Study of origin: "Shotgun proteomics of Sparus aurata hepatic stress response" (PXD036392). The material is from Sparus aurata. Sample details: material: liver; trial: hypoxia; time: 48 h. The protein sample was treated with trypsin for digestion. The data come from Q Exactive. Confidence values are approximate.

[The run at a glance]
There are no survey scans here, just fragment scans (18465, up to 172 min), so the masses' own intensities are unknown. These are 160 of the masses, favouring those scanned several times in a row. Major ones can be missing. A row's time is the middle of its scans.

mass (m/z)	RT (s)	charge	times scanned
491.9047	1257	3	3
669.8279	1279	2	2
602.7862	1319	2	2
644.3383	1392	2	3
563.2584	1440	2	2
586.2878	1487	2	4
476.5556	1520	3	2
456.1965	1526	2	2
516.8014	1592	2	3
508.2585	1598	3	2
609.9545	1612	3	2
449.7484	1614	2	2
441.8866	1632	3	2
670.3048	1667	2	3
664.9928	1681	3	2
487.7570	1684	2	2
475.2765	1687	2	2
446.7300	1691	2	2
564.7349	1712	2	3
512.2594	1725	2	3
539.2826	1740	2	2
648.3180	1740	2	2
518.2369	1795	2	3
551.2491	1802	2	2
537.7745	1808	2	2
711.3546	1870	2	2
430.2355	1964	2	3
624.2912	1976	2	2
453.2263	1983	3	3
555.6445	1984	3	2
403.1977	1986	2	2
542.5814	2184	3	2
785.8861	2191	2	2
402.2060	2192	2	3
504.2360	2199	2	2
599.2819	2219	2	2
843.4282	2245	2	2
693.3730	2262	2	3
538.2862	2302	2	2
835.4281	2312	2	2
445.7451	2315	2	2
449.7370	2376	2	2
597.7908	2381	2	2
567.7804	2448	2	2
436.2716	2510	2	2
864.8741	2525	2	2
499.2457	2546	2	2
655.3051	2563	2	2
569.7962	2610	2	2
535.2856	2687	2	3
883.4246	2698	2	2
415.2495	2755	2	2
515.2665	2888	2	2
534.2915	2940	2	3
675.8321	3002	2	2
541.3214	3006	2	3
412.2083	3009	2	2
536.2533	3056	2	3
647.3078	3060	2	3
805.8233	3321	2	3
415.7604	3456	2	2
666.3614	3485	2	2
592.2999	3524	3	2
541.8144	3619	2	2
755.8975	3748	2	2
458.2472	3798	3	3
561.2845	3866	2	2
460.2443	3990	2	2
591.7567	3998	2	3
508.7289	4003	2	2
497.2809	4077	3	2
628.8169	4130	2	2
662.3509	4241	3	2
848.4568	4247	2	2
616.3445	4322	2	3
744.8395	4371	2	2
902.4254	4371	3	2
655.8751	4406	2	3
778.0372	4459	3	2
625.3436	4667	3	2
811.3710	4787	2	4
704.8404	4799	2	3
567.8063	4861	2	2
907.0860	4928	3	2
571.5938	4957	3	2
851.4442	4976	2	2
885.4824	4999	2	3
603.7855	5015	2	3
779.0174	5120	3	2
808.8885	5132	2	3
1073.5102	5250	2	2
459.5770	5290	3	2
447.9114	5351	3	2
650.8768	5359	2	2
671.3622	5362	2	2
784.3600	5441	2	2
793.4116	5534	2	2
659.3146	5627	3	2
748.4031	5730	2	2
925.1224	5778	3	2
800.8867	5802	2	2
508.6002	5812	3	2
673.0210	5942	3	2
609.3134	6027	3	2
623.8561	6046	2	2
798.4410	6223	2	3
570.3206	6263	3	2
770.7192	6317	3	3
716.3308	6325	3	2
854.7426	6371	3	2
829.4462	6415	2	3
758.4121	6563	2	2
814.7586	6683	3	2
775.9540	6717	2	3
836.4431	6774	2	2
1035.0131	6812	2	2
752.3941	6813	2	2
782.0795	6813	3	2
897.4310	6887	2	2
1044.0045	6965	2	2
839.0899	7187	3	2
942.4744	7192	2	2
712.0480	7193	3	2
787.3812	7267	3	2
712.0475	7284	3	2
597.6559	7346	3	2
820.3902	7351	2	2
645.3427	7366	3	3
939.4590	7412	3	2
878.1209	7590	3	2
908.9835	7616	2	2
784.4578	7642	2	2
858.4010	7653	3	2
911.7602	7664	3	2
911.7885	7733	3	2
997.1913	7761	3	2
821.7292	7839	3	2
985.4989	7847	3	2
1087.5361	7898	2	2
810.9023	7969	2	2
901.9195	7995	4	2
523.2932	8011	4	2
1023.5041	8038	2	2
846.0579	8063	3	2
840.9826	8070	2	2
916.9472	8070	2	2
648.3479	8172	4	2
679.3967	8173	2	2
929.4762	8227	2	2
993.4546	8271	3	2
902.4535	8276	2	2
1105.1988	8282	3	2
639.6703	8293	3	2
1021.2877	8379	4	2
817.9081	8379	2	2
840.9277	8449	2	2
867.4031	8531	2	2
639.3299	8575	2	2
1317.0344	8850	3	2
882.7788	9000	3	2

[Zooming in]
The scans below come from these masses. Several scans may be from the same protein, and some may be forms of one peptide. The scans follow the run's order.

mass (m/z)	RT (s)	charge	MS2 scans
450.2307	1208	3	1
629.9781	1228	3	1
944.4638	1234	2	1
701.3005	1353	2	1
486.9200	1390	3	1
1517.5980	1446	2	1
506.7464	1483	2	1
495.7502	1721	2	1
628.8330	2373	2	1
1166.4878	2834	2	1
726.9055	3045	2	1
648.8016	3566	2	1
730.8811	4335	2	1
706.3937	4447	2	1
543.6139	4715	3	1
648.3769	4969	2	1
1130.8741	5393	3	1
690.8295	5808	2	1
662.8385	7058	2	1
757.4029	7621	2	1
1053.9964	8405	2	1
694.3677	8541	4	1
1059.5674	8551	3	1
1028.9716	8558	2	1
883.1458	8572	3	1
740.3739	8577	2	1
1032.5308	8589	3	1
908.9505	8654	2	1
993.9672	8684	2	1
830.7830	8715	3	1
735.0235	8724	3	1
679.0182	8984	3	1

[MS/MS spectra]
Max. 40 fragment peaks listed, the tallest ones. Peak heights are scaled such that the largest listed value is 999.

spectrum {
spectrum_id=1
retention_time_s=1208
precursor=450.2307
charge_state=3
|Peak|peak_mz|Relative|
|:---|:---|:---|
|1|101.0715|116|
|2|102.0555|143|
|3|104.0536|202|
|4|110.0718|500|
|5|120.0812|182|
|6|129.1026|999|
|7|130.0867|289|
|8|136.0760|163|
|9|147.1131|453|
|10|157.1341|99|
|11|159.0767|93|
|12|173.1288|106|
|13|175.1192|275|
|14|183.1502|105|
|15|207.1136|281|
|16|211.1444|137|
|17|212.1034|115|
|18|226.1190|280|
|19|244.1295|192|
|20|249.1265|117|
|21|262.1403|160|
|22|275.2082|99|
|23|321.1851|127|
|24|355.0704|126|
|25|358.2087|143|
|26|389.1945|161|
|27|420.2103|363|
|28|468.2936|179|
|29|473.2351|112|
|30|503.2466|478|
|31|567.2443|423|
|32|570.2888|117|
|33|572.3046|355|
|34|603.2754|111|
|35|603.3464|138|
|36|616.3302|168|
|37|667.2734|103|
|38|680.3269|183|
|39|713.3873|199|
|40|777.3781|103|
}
Top hit: VDKGTAPLM[+15.9949]GTDK [99%]
Protein: Fructose-bisphosphate aldolase B (aldob, P53447)
Peak identities: 147.1131 = y1; 262.1403 = y2; 420.2103 = y4; 567.2443 = y5; 680.3269 = y6; 777.3781 = y7; 389.1945 = y7 2+; 572.3046 = b6; 129.1026 = y1-H2O; 130.0867 = y1-NH3; 244.1295 = y2-H2O; 503.2466 = y5-CH4SO; 616.3302 = y6-CH4SO; 713.3873 = y7-CH4SO; 358.2087 = internal KGTA; 104.0536 = imm. M

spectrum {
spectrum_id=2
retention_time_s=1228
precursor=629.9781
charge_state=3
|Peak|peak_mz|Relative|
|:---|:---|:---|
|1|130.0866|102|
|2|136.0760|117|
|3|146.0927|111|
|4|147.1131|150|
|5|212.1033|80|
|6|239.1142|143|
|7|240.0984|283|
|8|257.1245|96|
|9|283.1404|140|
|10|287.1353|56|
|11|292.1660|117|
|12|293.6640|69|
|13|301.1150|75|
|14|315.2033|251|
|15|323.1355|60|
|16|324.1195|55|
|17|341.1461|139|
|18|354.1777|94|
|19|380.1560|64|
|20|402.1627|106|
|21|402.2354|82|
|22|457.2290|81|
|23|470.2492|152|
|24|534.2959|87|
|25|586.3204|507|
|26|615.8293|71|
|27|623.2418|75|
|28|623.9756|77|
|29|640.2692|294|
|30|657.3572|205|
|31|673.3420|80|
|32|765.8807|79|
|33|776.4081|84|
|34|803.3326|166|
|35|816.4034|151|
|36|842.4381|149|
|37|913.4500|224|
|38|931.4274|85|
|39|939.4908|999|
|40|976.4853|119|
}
Top hit: QQTGQDYKPGQAPSSPAK [99%]
Protein: Bifunctional glutamate/proline--tRNA ligase (EPRS1, A0A671YUF6)
Peak identities: 147.1131 = y1; 315.2033 = y3; 402.2354 = y4; 586.3204 = y6; 293.6640 = y6 2+; 657.3572 = y7; 842.4381 = y9; 939.4908 = y10; 470.2492 = y10 2+; 534.2959 = y11 2+; 615.8293 = y12 2+; 673.3420 = y13 2+; 765.8807 = y15 2+; 816.4034 = y16 2+; 257.1245 = b2; 130.0866 = y1-NH3; 239.1142 = b2-H2O; 240.0984 = b2-NH3; 341.1461 = b3-NH3; 640.2692 = b6-H2O; 803.3326 = b7-H2O; 931.4274 = b8-H2O; 623.9756 = prec-H2O 3+; 283.1404 = internal PGQ; 287.1353 = internal QTG; 292.1660 = internal YK; 301.1150 = internal GQD; 354.1777 = internal PGQA; 402.1627 = internal TGQD; 136.0760 = imm. Y

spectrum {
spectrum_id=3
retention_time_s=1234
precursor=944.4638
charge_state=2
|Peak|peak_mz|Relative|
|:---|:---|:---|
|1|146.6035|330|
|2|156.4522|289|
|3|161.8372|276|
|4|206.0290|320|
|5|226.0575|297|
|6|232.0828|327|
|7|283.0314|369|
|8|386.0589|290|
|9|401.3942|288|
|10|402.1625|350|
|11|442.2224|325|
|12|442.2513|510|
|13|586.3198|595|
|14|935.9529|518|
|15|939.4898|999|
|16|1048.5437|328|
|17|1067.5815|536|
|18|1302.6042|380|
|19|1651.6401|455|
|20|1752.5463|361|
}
Top hit: QQTGQDYKPGQAPSSPAK [60%]; or none of these [40%]
Protein: Bifunctional glutamate/proline--tRNA ligase (EPRS1, A0A671YUF6), if the peptide is right
Peak identities: 586.3198 = y6; 939.4898 = y10; 1067.5815 = y11; 1302.6042 = b12; 935.9529 = prec-NH3 2+; 402.1625 = internal TGQD

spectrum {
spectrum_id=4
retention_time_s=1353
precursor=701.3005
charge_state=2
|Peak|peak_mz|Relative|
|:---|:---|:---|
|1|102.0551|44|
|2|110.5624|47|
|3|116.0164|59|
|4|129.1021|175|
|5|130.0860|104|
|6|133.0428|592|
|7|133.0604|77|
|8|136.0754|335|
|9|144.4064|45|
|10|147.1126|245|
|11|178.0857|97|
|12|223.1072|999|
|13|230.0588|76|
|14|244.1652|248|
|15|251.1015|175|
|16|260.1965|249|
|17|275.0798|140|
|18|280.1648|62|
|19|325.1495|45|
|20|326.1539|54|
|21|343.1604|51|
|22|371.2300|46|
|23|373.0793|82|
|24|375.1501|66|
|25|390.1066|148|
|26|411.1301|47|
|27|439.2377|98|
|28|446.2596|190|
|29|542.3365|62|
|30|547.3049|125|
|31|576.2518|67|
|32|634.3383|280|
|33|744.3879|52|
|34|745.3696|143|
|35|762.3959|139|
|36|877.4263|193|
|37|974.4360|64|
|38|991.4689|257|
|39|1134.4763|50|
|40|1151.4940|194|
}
Top hit: SYC[+57.0215]NDQSTGEIK [99%]
Protein: Hypoxanthine phosphoribosyltransferase (HPRT1, A0A671X0N9)
Peak identities: 147.1126 = y1; 260.1965 = y2; 446.2596 = y4; 547.3049 = y5; 634.3383 = y6; 762.3959 = y7; 877.4263 = y8; 991.4689 = y9; 1151.4940 = y10; 576.2518 = y10 2+; 251.1015 = b2; 411.1301 = b3; 129.1021 = y1-H2O; 130.0860 = y1-NH3; 371.2300 = y3-H2O; 744.3879 = y7-H2O; 745.3696 = y7-NH3; 974.4360 = y9-NH3; 1134.4763 = y10-NH3; 223.1072 = a2; 275.0798 = internal C[+57.0215]N; 375.1501 = internal STGE; 390.1066 = internal C[+57.0215]ND; 102.0551 = imm. E; 133.0428 = imm. C(cam); 136.0754 = imm. Y

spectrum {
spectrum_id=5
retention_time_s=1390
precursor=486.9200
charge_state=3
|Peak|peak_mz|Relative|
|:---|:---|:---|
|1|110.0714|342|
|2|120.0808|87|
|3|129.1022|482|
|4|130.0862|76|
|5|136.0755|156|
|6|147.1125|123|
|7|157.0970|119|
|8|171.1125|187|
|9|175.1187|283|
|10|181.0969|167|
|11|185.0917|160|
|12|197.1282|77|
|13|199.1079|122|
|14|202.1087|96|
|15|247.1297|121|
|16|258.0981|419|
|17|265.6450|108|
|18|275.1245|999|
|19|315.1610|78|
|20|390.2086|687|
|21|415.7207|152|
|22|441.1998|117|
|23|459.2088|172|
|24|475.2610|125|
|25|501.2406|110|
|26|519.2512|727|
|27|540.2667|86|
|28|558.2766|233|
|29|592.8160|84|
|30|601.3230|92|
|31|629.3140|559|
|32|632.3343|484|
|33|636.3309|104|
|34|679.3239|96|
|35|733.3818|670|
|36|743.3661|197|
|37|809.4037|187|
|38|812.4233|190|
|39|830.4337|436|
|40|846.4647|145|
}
Top hit: HHPSVAPTLEGGTR [99%]
Protein: Electron transfer flavoprotein-ubiquinone oxidoreductase (ETFDH, A0A671VQ53)
Peak identities: 175.1187 = y1; 390.2086 = y4; 519.2512 = y5; 632.3343 = y6; 733.3818 = y7; 830.4337 = y8; 415.7207 = y8 2+; 592.8160 = y12 2+; 275.1245 = b2; 459.2088 = b4; 558.2766 = b5; 629.3140 = b6; 315.1610 = b6 2+; 501.2406 = y5-H2O; 812.4233 = y8-H2O; 441.1998 = b4-H2O; 540.2667 = b5-H2O; 809.4037 = b8-H2O; 247.1297 = a2; 601.3230 = a6; 157.0970 = internal PS-CO; 171.1125 = internal VA; 181.0969 = internal PT-H2O; 185.0917 = internal PS; 199.1079 = internal PT; 110.0714 = imm. H

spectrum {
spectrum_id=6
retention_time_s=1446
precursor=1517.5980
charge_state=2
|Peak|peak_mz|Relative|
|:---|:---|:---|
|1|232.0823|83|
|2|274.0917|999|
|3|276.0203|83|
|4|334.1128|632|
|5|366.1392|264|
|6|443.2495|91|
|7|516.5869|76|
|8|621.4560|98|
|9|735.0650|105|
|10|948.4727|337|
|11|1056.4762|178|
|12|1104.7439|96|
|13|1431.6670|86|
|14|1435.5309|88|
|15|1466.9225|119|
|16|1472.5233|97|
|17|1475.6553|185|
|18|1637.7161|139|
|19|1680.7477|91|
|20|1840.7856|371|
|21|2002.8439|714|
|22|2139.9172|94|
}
Top hit: none found

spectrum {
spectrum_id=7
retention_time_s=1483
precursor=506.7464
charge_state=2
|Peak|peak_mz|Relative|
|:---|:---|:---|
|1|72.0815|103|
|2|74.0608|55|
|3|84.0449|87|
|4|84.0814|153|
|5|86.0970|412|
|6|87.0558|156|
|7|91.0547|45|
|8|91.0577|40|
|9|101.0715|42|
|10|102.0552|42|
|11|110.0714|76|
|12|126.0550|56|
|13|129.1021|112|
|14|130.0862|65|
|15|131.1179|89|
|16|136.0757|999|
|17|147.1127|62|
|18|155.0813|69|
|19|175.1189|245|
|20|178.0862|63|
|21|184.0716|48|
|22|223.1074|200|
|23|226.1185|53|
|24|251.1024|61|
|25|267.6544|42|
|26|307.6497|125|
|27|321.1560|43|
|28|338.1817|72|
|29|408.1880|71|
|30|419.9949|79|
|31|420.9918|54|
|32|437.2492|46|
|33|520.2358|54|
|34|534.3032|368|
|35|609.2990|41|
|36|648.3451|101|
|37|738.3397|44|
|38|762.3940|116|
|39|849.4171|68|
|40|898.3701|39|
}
Top hit: YSNNPVYR [99%]
Protein: Glutamate receptor (si:ch211-251b21.1, A0A671XX64)
Peak identities: 175.1189 = y1; 338.1817 = y2; 437.2492 = y3; 534.3032 = y4; 267.6544 = y4 2+; 648.3451 = y5; 762.3940 = y6; 849.4171 = y7; 251.1024 = b2; 321.1560 = y2-NH3; 223.1074 = a2; 72.0815 = imm. V; 87.0558 = imm. N; 136.0757 = imm. Y

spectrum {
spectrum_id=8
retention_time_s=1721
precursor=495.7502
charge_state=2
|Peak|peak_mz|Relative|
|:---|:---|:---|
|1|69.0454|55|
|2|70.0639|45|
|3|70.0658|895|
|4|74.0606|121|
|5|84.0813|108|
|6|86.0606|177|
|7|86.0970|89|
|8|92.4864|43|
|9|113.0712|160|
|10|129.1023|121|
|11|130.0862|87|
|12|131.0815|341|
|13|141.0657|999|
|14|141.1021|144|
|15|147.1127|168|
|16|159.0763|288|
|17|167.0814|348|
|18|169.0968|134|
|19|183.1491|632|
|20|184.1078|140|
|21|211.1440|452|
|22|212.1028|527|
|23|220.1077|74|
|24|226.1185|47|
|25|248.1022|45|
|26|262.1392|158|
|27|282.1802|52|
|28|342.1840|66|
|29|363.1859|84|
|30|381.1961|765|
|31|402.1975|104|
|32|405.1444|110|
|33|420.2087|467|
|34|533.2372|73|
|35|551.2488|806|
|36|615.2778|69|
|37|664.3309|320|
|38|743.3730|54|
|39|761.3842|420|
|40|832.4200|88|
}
Against scan 1, this peptide measures about 358.18 Da lighter. Recurring here: that scan's y1, y2 and y4.
Top hit: GTAPLMGTDK [99%]
Protein: Fructose-bisphosphate aldolase B (aldob, P53447)
Peak identities: 147.1127 = y1; 262.1392 = y2; 363.1859 = y3; 420.2087 = y4; 551.2488 = y5; 664.3309 = y6; 761.3842 = y7; 381.1961 = y7 2+; 832.4200 = y8; 159.0763 = b2; 129.1023 = y1-H2O; 130.0862 = y1-NH3; 402.1975 = y4-H2O; 533.2372 = y5-H2O; 743.3730 = y7-H2O; 141.0657 = b2-H2O; 212.1028 = b3-H2O; 131.0815 = a2; 141.1021 = internal AP-CO; 169.0968 = internal AP; 183.1491 = internal PL-CO; 211.1440 = internal PL; 282.1802 = internal APL; 342.1840 = internal PLM; 405.1444 = internal MGTD; 615.2778 = internal PLMGTD; 70.0658 = imm. P; 74.0606 = imm. T; 84.0813 = imm. K-NH3; 86.0970 = imm. L/I

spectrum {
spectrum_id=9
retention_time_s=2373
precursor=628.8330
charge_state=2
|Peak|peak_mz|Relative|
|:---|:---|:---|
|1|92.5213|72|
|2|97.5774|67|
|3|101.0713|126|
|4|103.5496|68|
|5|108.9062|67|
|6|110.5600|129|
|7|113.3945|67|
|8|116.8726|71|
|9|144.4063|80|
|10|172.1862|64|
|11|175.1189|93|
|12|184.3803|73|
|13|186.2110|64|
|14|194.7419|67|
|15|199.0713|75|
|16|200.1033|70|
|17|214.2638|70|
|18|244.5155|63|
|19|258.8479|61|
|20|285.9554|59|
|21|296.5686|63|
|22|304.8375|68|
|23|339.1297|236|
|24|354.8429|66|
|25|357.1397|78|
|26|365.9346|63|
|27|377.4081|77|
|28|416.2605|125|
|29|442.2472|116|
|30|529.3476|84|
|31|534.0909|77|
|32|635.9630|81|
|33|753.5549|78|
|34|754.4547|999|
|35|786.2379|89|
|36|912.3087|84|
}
Top hit: ESGTQPQLQIR [90%]
Protein: Hypoxia up-regulated protein 1 (HYOU1, A0A671VD86)
Peak identities: 175.1189 = y1; 416.2605 = y3; 529.3476 = y4; 754.4547 = y6; 199.0713 = b2-H2O; 357.1397 = b4-H2O; 101.0713 = imm. Q

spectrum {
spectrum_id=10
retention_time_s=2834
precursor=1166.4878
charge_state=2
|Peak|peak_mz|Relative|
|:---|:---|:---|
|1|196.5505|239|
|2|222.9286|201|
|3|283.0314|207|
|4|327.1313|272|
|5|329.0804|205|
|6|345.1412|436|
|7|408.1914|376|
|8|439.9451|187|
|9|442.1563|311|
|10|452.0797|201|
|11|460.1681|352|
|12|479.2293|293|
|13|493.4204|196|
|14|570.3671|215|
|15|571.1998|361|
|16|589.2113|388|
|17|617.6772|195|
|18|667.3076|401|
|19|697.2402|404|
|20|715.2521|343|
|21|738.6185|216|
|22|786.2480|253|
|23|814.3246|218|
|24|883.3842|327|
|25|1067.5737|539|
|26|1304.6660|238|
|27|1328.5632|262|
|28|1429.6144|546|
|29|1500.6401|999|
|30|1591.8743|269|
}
Top hit: [+42.0106]-SNTDEGSVATDSATATDSTAC[+57.0215]TK [90%]
Protein: Caspase-6 (CASP6, A0A671WS89)
Peak identities: 408.1914 = y3; 479.2293 = y4; 667.3076 = y6; 883.3842 = y8; 1328.5632 = y13; 1429.6144 = y14; 1500.6401 = y15; 345.1412 = b3; 460.1681 = b4; 589.2113 = b5; 327.1313 = b3-H2O; 442.1563 = b4-H2O; 571.1998 = b5-H2O; 715.2521 = b7-H2O; 814.3246 = b8-H2O

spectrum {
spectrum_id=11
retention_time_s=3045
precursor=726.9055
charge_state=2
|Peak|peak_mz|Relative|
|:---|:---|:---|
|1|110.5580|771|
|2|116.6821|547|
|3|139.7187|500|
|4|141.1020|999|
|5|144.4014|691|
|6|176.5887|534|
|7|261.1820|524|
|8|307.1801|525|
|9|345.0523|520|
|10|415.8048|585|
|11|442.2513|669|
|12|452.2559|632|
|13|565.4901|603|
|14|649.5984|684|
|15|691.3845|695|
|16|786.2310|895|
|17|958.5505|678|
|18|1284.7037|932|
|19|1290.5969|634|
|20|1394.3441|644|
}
Top hit: APPASAPVQTSVSLK [60%]; or none of these [40%]
Protein: tRNA (adenine(58)-N(1))-methyltransferase catalytic subunit TRMT61A (TRMT61A, A0A671XBG7), if the peptide is right
Peak identities: 958.5505 = y9; 1284.7037 = y13; 691.3845 = b8; 141.1020 = a2

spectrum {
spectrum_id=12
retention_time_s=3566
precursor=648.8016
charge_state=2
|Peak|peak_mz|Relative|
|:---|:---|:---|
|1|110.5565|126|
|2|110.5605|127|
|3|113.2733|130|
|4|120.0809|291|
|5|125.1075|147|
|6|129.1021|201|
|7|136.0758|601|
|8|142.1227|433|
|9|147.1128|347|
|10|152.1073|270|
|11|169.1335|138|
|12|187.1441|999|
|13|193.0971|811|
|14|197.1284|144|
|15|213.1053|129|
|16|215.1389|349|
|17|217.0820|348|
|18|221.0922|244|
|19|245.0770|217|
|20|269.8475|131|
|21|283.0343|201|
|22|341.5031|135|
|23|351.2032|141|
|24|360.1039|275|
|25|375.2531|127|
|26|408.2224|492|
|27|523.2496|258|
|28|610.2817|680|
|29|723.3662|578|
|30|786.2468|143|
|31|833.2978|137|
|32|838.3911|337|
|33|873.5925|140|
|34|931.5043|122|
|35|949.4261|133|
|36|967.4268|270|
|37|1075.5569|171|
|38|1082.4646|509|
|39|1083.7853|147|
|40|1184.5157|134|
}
Top hit: LTDEDLSDGGFK [99%]
Protein: Dimethylglycine dehydrogenase, mitochondrial (DMGDH, A0A671VKX2)
Peak identities: 147.1128 = y1; 351.2032 = y3; 408.2224 = y4; 523.2496 = y5; 610.2817 = y6; 723.3662 = y7; 838.3911 = y8; 967.4268 = y9; 1082.4646 = y10; 215.1389 = b2; 129.1021 = y1-H2O; 949.4261 = y9-H2O; 197.1284 = b2-H2O; 187.1441 = a2; 217.0820 = internal TD; 245.0770 = internal DE; 360.1039 = internal DED; 120.0809 = imm. F

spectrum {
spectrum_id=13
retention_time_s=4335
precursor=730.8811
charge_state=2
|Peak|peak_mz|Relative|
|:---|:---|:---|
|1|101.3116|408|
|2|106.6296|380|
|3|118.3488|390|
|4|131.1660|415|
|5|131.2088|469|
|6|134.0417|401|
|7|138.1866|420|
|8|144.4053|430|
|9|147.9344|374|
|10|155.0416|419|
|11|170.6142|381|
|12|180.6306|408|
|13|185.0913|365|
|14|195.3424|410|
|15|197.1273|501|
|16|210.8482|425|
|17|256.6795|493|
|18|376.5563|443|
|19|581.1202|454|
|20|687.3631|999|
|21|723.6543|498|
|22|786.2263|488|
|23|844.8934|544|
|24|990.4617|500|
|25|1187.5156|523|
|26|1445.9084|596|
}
Top hit: not identified

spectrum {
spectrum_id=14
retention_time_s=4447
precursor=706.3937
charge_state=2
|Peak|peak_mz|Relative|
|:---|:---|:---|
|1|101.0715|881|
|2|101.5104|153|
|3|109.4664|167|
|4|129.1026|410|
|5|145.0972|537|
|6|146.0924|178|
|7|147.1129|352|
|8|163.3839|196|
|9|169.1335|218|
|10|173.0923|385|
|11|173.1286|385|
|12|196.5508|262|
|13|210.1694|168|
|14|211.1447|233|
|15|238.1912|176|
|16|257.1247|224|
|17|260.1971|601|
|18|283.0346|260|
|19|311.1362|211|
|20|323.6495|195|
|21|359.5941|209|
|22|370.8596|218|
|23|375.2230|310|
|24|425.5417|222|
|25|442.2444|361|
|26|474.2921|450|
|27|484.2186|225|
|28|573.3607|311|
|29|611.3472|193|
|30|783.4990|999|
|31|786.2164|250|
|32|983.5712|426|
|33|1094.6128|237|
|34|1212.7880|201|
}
Top hit: TAQQAEPLVVDLK [99%]
Protein: DAB adaptor protein 2 (DAB2, A0A671XHX1)
Peak identities: 147.1129 = y1; 260.1971 = y2; 375.2230 = y3; 474.2921 = y4; 573.3607 = y5; 783.4990 = y7; 983.5712 = y9; 173.0923 = b2; 129.1026 = y1-H2O; 1094.6128 = y10-NH3; 611.3472 = y11-H2O 2+; 145.0972 = a2; 211.1447 = internal PL; 257.1247 = internal QQ; 101.0715 = imm. Q

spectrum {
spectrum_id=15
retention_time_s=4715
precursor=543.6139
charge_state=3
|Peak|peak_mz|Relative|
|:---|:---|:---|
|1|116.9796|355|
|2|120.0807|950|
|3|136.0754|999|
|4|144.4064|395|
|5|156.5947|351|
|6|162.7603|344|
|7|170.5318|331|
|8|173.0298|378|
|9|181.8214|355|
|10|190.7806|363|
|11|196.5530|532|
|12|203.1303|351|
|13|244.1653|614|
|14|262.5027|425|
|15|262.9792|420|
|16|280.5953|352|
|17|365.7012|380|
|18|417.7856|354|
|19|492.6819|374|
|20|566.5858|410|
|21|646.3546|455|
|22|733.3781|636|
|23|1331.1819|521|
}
Top hit: QLFSSLGYSAQTQAK [60%]; or none of these [40%]
Protein: Serpin peptidase inhibitor, clade A (alpha-1 antiproteinase, antitrypsin), member 1 (SERPINA4, A0A671VHN9), if the peptide is right
Peak identities: 646.3546 = y6; 733.3781 = b7; 120.0807 = imm. F; 136.0754 = imm. Y

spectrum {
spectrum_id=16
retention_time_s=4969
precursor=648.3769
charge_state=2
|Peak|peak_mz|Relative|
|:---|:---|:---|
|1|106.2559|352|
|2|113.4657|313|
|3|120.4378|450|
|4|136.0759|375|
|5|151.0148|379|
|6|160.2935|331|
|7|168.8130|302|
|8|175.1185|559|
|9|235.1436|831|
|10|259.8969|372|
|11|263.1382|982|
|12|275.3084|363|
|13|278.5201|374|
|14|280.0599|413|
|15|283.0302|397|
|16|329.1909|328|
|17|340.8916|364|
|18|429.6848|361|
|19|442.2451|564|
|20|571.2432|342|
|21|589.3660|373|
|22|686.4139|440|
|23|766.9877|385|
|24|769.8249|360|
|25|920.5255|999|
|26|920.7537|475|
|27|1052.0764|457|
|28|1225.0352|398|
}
Top hit: VYIPHGLILDR [90%]
Protein: Hypoxanthine phosphoribosyltransferase (HPRT1, A0A671X0N9)
Peak identities: 175.1185 = y1; 686.4139 = y6; 920.5255 = y8; 263.1382 = b2; 235.1436 = a2; 136.0759 = imm. Y

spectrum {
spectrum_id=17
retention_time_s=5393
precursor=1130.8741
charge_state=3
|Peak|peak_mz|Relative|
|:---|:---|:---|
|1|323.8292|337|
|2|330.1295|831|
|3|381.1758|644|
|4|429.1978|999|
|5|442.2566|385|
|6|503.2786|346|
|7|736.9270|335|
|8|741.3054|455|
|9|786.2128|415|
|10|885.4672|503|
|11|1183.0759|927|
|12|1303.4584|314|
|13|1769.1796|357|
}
Top hit: [+42.0106]-SAEVENSAPVPPADPSVASPTTASNSPPTSPATSK [60%]; or none of these [40%]
Protein: DAB adaptor protein 2 (DAB2, A0A671XHX1), if the peptide is right
Peak identities: 503.2786 = y5; 885.4672 = y9; 1183.0759 = y25 2+; 330.1295 = b3; 429.1978 = b4; 741.3054 = b7-H2O; 381.1758 = internal PPAD

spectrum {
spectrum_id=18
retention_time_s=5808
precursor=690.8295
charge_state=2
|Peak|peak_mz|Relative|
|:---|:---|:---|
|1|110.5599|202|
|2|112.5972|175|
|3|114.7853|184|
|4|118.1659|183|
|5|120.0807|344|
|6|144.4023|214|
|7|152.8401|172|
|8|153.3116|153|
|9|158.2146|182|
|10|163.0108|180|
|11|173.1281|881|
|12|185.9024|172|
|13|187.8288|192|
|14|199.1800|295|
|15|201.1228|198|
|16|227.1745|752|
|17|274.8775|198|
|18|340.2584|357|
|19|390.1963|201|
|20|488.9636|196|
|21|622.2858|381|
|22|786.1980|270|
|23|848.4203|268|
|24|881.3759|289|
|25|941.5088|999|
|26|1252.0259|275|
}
Top hit: ILSEGMDNC[+57.0215]LTK [60%]; or none of these [40%]
Protein: E3 ubiquitin-protein ligase MYCBP2 (MYCBP2, A0A671UVU0), if the peptide is right
Peak identities: 881.3759 = y7; 227.1745 = b2; 199.1800 = a2

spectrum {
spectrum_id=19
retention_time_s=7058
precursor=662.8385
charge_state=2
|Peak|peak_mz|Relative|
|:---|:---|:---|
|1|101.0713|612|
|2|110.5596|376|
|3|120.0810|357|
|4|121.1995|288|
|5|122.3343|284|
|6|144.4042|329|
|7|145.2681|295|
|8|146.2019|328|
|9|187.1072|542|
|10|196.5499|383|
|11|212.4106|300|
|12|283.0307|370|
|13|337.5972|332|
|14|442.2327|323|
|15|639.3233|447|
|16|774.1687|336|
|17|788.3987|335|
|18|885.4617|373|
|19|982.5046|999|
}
Top hit: DVQPVFGYPFR [90%]
Protein: Synaptophysin-like 2a (sypl2a, A0A671UBG5)
Peak identities: 639.3233 = y5; 885.4617 = y7; 982.5046 = y8; 187.1072 = a2; 101.0713 = imm. Q; 120.0810 = imm. F

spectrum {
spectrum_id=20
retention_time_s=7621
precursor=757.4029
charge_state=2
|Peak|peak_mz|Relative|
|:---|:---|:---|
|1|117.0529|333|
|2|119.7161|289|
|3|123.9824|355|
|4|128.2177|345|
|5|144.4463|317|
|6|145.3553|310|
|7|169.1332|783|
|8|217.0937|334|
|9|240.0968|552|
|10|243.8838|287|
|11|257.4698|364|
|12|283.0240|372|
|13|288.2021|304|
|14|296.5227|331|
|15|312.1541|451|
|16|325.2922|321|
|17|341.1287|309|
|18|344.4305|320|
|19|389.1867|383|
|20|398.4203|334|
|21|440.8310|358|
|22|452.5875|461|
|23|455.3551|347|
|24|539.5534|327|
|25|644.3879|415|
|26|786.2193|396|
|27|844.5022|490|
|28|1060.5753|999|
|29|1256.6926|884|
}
Top hit: EQPVDTSLIGWIR [90%]
Protein: 5-oxoprolinase, ATP-hydrolysing (OPLAH, A0A671WEW8)
Peak identities: 288.2021 = y2; 644.3879 = y5; 844.5022 = y7; 1060.5753 = y9; 1256.6926 = y11; 240.0968 = b2-H2O; 312.1541 = internal PVD

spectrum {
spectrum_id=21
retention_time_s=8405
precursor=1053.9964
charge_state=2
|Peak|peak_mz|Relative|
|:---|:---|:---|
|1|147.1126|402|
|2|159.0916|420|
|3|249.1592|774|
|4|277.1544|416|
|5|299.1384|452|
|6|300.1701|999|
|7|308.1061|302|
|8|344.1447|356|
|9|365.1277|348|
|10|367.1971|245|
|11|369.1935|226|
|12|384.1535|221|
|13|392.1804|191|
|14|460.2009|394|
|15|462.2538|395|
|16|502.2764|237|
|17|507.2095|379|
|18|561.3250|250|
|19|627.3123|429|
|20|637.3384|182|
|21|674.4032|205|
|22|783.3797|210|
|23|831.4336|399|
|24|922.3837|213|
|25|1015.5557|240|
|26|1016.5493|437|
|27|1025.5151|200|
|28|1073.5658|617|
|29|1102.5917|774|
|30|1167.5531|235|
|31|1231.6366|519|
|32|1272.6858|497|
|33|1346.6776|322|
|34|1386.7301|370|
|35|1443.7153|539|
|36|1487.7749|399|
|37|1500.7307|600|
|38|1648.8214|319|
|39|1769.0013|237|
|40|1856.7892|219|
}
Top hit: IWC[+57.0215]FGPDGTGPNMLVDVTK [90%]
Protein: Elongation factor 2 (EEF2, A0A671UK57)
Peak identities: 147.1126 = y1; 462.2538 = y4; 561.3250 = y5; 674.4032 = y6; 1016.5493 = y9; 1073.5658 = y10; 1231.6366 = y12; 1443.7153 = y14; 1500.7307 = y15; 300.1701 = b2; 460.2009 = b3; 308.1061 = internal C[+57.0215]F; 365.1277 = internal C[+57.0215]FG; 159.0916 = imm. W

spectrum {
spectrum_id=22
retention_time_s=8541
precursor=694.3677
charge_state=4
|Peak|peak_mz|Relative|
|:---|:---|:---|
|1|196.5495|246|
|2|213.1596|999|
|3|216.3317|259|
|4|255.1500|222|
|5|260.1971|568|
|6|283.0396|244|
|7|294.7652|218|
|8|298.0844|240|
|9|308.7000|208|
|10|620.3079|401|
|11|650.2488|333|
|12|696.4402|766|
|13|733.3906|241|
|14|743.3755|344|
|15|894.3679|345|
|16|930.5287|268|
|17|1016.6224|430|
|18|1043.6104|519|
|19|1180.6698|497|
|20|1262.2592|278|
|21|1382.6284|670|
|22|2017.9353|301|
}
Top hit: VLAAGGRPIIGHLHPEMYEIMNDIK [60%]; or none of these [40%]
Protein: Alanine--glyoxylate aminotransferase (AGXT, A0A671UVS9), if the peptide is right
Peak identities: 260.1971 = y2; 620.3079 = y5; 733.3906 = y6; 1382.6284 = y11; 213.1596 = b2; 650.2488 = internal PEMYE

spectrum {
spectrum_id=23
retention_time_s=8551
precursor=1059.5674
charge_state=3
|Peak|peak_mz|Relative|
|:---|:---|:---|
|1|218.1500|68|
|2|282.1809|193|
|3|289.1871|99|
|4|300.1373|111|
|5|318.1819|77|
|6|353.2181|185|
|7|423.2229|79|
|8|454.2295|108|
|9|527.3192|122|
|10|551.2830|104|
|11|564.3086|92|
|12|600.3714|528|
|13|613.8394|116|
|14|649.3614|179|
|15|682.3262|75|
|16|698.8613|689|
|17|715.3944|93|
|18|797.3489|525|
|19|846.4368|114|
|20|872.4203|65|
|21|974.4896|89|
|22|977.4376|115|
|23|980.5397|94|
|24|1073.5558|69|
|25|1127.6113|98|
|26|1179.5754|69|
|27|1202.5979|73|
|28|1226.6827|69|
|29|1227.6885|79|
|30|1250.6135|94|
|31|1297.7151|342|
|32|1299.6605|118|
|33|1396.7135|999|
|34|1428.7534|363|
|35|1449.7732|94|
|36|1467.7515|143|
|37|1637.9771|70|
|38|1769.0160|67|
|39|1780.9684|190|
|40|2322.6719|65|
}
Top hit: KLIGDPNLEFVAMPALAPPEVQMDPTLAAK [99%]
Protein: GTP-binding nuclear protein Ran (RAN, A0A671V8D0)
Peak identities: 218.1500 = y2; 289.1871 = y3; 600.3714 = y6; 715.3944 = y7; 846.4368 = y8; 974.4896 = y9; 1073.5558 = y10; 1202.5979 = y11; 1299.6605 = y12; 1396.7135 = y13; 698.8613 = y13 2+; 1467.7515 = y14; 527.3192 = b5; 980.5397 = b9; 1127.6113 = b10; 564.3086 = b10 2+; 1226.6827 = b11; 613.8394 = b11 2+; 1297.7151 = b12; 649.3614 = b12 2+; 1428.7534 = b13; 1780.9684 = b17; 282.1809 = internal PAL; 300.1373 = internal AMP; 318.1819 = internal FVA; 353.2181 = internal PALA; 423.2229 = internal PPEV; 454.2295 = internal PNLE; 551.2830 = internal PPEVQ; 682.3262 = internal PPEVQM; 1227.6885 = b11 13C

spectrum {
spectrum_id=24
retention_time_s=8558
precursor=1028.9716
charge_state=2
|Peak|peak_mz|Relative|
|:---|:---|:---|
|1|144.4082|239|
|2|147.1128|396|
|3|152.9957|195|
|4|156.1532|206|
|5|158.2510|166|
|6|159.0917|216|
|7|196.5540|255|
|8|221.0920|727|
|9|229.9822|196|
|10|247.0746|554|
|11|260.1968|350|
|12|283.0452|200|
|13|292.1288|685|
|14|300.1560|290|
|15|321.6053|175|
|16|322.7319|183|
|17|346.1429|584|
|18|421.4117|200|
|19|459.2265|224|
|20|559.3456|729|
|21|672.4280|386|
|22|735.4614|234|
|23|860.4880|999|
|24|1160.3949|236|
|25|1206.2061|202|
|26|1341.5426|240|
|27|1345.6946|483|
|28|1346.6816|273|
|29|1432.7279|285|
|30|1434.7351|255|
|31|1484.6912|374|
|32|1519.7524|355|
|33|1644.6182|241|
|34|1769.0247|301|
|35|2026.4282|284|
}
Top hit: YGAMDSSGNWQGMIGEIIK [90%]
Protein: Glutamate receptor (si:ch211-251b21.1, A0A671XX64)
Peak identities: 147.1128 = y1; 260.1968 = y2; 559.3456 = y5; 672.4280 = y6; 860.4880 = y8; 1345.6946 = y12; 1432.7279 = y13; 1519.7524 = y14; 221.0920 = b2; 292.1288 = b3; 247.0746 = internal MD; 300.1560 = internal IGE; 159.0917 = imm. W

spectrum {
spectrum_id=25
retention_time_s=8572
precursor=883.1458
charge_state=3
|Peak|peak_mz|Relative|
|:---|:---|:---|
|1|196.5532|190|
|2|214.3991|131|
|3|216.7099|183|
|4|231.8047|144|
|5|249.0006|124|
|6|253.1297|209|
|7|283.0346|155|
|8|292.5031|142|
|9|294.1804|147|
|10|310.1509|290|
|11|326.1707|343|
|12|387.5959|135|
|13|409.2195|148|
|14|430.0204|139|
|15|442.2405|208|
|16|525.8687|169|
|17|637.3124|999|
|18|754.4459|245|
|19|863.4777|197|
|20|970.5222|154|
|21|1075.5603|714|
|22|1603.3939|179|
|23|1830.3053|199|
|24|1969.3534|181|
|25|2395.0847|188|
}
Top hit: KADIINVVSGPITYTPDLLPMVGPH [90%]
Protein: Dimethylglycine dehydrogenase, mitochondrial (DMGDH, A0A671VKX2)
Peak identities: 253.1297 = y2; 310.1509 = y3; 409.2195 = y4; 637.3124 = y6; 863.4777 = y8; 1075.5603 = y10; 754.4459 = b7; 326.1707 = internal PDL

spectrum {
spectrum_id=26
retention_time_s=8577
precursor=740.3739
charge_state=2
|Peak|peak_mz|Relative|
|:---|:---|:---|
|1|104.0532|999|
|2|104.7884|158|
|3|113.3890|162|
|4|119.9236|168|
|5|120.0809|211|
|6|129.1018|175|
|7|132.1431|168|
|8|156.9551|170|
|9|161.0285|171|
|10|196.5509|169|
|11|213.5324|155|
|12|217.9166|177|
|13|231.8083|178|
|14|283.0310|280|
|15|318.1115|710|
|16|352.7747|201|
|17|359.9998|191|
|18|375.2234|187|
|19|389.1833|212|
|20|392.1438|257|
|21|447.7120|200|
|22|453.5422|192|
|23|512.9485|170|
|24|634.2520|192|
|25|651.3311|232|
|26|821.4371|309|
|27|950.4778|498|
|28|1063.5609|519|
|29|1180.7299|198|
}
Top hit: ADMVIEAVFEDIK [99%]
Protein: Trifunctional enzyme subunit alpha, mitochondrial (HADHA, A0A671Z208)
Peak identities: 375.2234 = y3; 651.3311 = y5; 821.4371 = y7; 950.4778 = y8; 1063.5609 = y9; 318.1115 = b3; 129.1018 = y1-H2O; 392.1438 = internal FED; 104.0532 = imm. M; 120.0809 = imm. F

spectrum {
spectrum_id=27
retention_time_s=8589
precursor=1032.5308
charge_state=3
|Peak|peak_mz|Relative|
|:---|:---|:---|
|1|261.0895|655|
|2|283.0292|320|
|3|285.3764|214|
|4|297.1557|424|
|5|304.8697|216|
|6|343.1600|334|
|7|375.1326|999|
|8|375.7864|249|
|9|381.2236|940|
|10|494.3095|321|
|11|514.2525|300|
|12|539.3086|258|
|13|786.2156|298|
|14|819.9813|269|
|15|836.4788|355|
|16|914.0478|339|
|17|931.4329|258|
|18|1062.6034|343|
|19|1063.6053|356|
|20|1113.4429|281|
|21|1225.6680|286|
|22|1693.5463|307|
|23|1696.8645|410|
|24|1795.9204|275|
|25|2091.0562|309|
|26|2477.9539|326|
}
Top hit: MENVTVLGEDVIVNDELYLNGANVLPHK [90%]
Protein: mannose-1-phosphate guanylyltransferase (GMPPB, A0A671XWE4)
Peak identities: 381.2236 = y3; 494.3095 = y4; 1062.6034 = y10; 1225.6680 = y11; 1696.8645 = y15; 1795.9204 = y16; 261.0895 = b2; 375.1326 = b3; 343.1600 = internal ENV; 1063.6053 = y10 13C

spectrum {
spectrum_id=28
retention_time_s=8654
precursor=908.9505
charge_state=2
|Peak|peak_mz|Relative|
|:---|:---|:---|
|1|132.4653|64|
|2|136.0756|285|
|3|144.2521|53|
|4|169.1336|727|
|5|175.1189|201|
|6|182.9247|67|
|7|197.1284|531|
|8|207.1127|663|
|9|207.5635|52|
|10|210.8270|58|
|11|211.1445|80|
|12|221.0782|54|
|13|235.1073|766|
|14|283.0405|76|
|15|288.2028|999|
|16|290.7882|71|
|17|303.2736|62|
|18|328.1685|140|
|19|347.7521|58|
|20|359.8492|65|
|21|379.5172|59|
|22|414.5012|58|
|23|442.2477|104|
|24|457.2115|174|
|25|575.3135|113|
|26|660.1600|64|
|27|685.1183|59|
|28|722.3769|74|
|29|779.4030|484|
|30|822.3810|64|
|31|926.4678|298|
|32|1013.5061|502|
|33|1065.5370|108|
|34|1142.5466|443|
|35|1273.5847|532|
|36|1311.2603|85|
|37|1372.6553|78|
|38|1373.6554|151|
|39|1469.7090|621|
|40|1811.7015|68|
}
Top hit: AYLPVMESFGFTADLR [99%]
Protein: Elongation factor 2 (EEF2, A0A671UK57)
Peak identities: 175.1189 = y1; 288.2028 = y2; 575.3135 = y5; 722.3769 = y6; 779.4030 = y7; 926.4678 = y8; 1013.5061 = y9; 1142.5466 = y10; 1273.5847 = y11; 1372.6553 = y12; 1469.7090 = y13; 235.1073 = b2; 207.1127 = a2; 169.1336 = internal PV-CO; 197.1284 = internal PV; 211.1445 = internal LP; 328.1685 = internal PVM; 457.2115 = internal PVME; 136.0756 = imm. Y

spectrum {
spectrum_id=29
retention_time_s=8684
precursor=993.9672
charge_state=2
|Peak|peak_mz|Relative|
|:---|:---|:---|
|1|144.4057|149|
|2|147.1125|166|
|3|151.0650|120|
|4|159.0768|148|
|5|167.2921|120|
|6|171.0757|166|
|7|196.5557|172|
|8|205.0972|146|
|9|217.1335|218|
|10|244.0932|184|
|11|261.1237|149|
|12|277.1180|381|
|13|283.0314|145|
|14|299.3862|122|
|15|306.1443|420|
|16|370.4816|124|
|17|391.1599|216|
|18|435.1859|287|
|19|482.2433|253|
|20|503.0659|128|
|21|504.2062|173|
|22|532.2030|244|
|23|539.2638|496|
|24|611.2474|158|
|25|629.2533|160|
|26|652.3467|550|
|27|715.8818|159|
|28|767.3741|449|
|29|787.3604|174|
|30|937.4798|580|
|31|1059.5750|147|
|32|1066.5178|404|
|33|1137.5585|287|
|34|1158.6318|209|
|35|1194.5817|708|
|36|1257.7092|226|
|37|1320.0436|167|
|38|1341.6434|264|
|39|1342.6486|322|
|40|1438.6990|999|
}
Top hit: TGFENPFGAEGLDLGGFMK [99%]
Protein: Fibrinogen alpha chain (fga, A0A671UFZ0)
Peak identities: 147.1125 = y1; 482.2433 = y4; 539.2638 = y5; 652.3467 = y6; 767.3741 = y7; 937.4798 = y9; 1066.5178 = y10; 1137.5585 = y11; 1194.5817 = y12; 1341.6434 = y13; 1438.6990 = y14; 159.0768 = b2; 306.1443 = b3; 435.1859 = b4; 261.1237 = y2-NH3; 532.2030 = b5-NH3; 629.2533 = b6-NH3; 205.0972 = internal GF; 244.0932 = internal EN; 277.1180 = internal FE; 391.1599 = internal FEN; 1342.6486 = y13 13C

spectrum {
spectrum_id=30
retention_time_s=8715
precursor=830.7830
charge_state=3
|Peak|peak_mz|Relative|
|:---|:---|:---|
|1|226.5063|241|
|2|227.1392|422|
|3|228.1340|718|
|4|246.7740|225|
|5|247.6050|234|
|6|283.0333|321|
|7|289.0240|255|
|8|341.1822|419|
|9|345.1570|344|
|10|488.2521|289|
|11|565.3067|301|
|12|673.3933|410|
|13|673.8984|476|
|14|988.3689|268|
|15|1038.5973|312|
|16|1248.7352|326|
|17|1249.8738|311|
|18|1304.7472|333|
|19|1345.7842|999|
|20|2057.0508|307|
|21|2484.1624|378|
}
Top hit: [+42.0106]-ALNFTINTNNPPLGALLTAEHVK [90%]
Protein: Bifunctional glutamate/proline--tRNA ligase (EPRS1, A0A671YUF6)
Peak identities: 1038.5973 = y10; 1248.7352 = y12; 1345.7842 = y13; 673.3933 = y13 2+; 227.1392 = b2; 341.1822 = b3; 488.2521 = b4; 565.3067 = y5-H2O; 228.1340 = internal LN; 673.8984 = y13 2+ 13C

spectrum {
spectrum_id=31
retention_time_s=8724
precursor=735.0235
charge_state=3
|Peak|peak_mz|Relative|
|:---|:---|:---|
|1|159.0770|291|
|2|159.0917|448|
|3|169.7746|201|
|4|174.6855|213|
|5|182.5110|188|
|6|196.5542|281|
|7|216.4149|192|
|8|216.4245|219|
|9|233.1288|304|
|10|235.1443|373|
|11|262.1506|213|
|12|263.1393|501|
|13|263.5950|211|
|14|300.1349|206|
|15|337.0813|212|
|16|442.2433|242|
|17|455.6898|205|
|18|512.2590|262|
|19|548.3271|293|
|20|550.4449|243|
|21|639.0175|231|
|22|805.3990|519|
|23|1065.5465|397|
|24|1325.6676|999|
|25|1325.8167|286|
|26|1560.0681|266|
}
Top hit: SADGWVYVPYFIASHFTSR [90%]
Protein: Metalloendopeptidase (LOC115586108, A0A671XG91)
Peak identities: 262.1506 = y2; 805.3990 = y7; 1065.5465 = y9; 1325.6676 = y11; 159.0770 = b2; 159.0917 = imm. W

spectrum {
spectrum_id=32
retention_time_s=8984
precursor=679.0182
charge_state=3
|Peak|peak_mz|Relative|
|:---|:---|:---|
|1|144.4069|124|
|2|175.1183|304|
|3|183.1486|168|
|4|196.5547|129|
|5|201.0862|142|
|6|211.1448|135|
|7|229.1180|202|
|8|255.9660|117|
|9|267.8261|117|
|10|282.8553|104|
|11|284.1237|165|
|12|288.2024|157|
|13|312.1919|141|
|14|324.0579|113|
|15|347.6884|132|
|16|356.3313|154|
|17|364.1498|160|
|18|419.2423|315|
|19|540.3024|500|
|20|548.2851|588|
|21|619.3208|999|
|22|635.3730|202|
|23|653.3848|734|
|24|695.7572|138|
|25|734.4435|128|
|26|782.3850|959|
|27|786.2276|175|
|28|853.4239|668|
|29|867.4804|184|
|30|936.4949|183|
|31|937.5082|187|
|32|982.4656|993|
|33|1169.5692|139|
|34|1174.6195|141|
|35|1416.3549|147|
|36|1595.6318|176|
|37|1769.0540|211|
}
Top hit: PLTVEIVDSVEAYAEMLR [99%]
Protein: Phosphoglucomutase 1 (efcab7, A0A671W698)
Peak identities: 175.1183 = y1; 288.2024 = y2; 419.2423 = y3; 548.2851 = y4; 619.3208 = y5; 782.3850 = y6; 853.4239 = y7; 982.4656 = y8; 211.1448 = b2; 312.1919 = b3; 540.3024 = b5; 653.3848 = b6; 867.4804 = b8; 635.3730 = b6-H2O; 734.4435 = b7-H2O; 936.4949 = b9-H2O; 183.1486 = a2; 201.0862 = internal EA; 229.1180 = internal VE; 364.1498 = internal EAY

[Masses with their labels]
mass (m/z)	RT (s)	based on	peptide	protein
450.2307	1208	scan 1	VDKGTAPLM[+15.9949]GTDK	aldob
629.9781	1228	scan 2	QQTGQDYKPGQAPSSPAK	EPRS1
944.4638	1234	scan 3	QQTGQDYKPGQAPSSPAK (uncertain)	EPRS1, if the peptide is right
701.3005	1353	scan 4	SYC[+57.0215]NDQSTGEIK	HPRT1
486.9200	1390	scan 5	HHPSVAPTLEGGTR	ETFDH
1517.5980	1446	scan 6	unassigned	-
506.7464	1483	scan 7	YSNNPVYR	si:ch211-251b21.1
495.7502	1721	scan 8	GTAPLMGTDK	aldob
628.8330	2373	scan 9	ESGTQPQLQIR	HYOU1
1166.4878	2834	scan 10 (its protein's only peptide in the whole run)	[+42.0106]-SNTDEGSVATDSATATDSTAC[+57.0215]TK	CASP6 (rests on one peptide)
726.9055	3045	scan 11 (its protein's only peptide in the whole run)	APPASAPVQTSVSLK (uncertain)	TRMT61A, if the peptide is right (rests on one peptide)
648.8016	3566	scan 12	LTDEDLSDGGFK	DMGDH
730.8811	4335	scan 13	unassigned	-
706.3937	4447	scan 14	TAQQAEPLVVDLK	DAB2
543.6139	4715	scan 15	QLFSSLGYSAQTQAK (uncertain)	SERPINA4, if the peptide is right
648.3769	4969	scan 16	VYIPHGLILDR	HPRT1
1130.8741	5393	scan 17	[+42.0106]-SAEVENSAPVPPADPSVASPTTASNSPPTSPATSK (uncertain)	DAB2, if the peptide is right
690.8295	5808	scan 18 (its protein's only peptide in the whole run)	ILSEGMDNC[+57.0215]LTK (uncertain)	MYCBP2, if the peptide is right (rests on one peptide)
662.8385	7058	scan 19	DVQPVFGYPFR	sypl2a
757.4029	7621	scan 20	EQPVDTSLIGWIR	OPLAH
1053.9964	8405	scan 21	IWC[+57.0215]FGPDGTGPNMLVDVTK	EEF2
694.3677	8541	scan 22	VLAAGGRPIIGHLHPEMYEIMNDIK (uncertain)	AGXT, if the peptide is right
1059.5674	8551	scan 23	KLIGDPNLEFVAMPALAPPEVQMDPTLAAK	RAN
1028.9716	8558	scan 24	YGAMDSSGNWQGMIGEIIK	si:ch211-251b21.1
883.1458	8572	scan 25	KADIINVVSGPITYTPDLLPMVGPH	DMGDH
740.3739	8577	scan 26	ADMVIEAVFEDIK	HADHA
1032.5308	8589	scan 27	MENVTVLGEDVIVNDELYLNGANVLPHK	GMPPB
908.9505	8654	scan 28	AYLPVMESFGFTADLR	EEF2
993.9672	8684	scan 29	TGFENPFGAEGLDLGGFMK	fga
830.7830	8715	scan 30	[+42.0106]-ALNFTINTNNPPLGALLTAEHVK	EPRS1
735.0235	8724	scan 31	SADGWVYVPYFIASHFTSR	Metalloendopeptidase (A0A671XG91)
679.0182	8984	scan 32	PLTVEIVDSVEAYAEMLR	efcab7

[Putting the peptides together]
- Scans 1 and 8: 2 peptides of Fructose-bisphosphate aldolase B (aldob, P53447). These scans cover residues 109-121 of its 364 residues.
- Scans 2 and 30: 2 peptides of Bifunctional glutamate/proline--tRNA ligase (EPRS1, A0A671YUF6). These scans cover residues 2-24 and 1032-1049 of its 1675 residues. Scan 3 may belong here too.
- Scans 4 and 16: 2 peptides of Hypoxanthine phosphoribosyltransferase (HPRT1, A0A671X0N9). These scans cover residues 37-47 and 106-117 of its 220 residues.
- Scans 7 and 24: 2 peptides of Glutamate receptor (si:ch211-251b21.1, A0A671XX64). These scans cover residues 73-91 and 273-280 of its 461 residues.
- Scans 12 and 25: 2 peptides of Dimethylglycine dehydrogenase, mitochondrial (DMGDH, A0A671VKX2). These scans cover residues 366-390 and 649-660 of its 870 residues.
- Scans 21 and 28: 2 peptides of Elongation factor 2 (EEF2, A0A671UK57). These scans cover residues 651-669 and 788-803 of its 860 residues.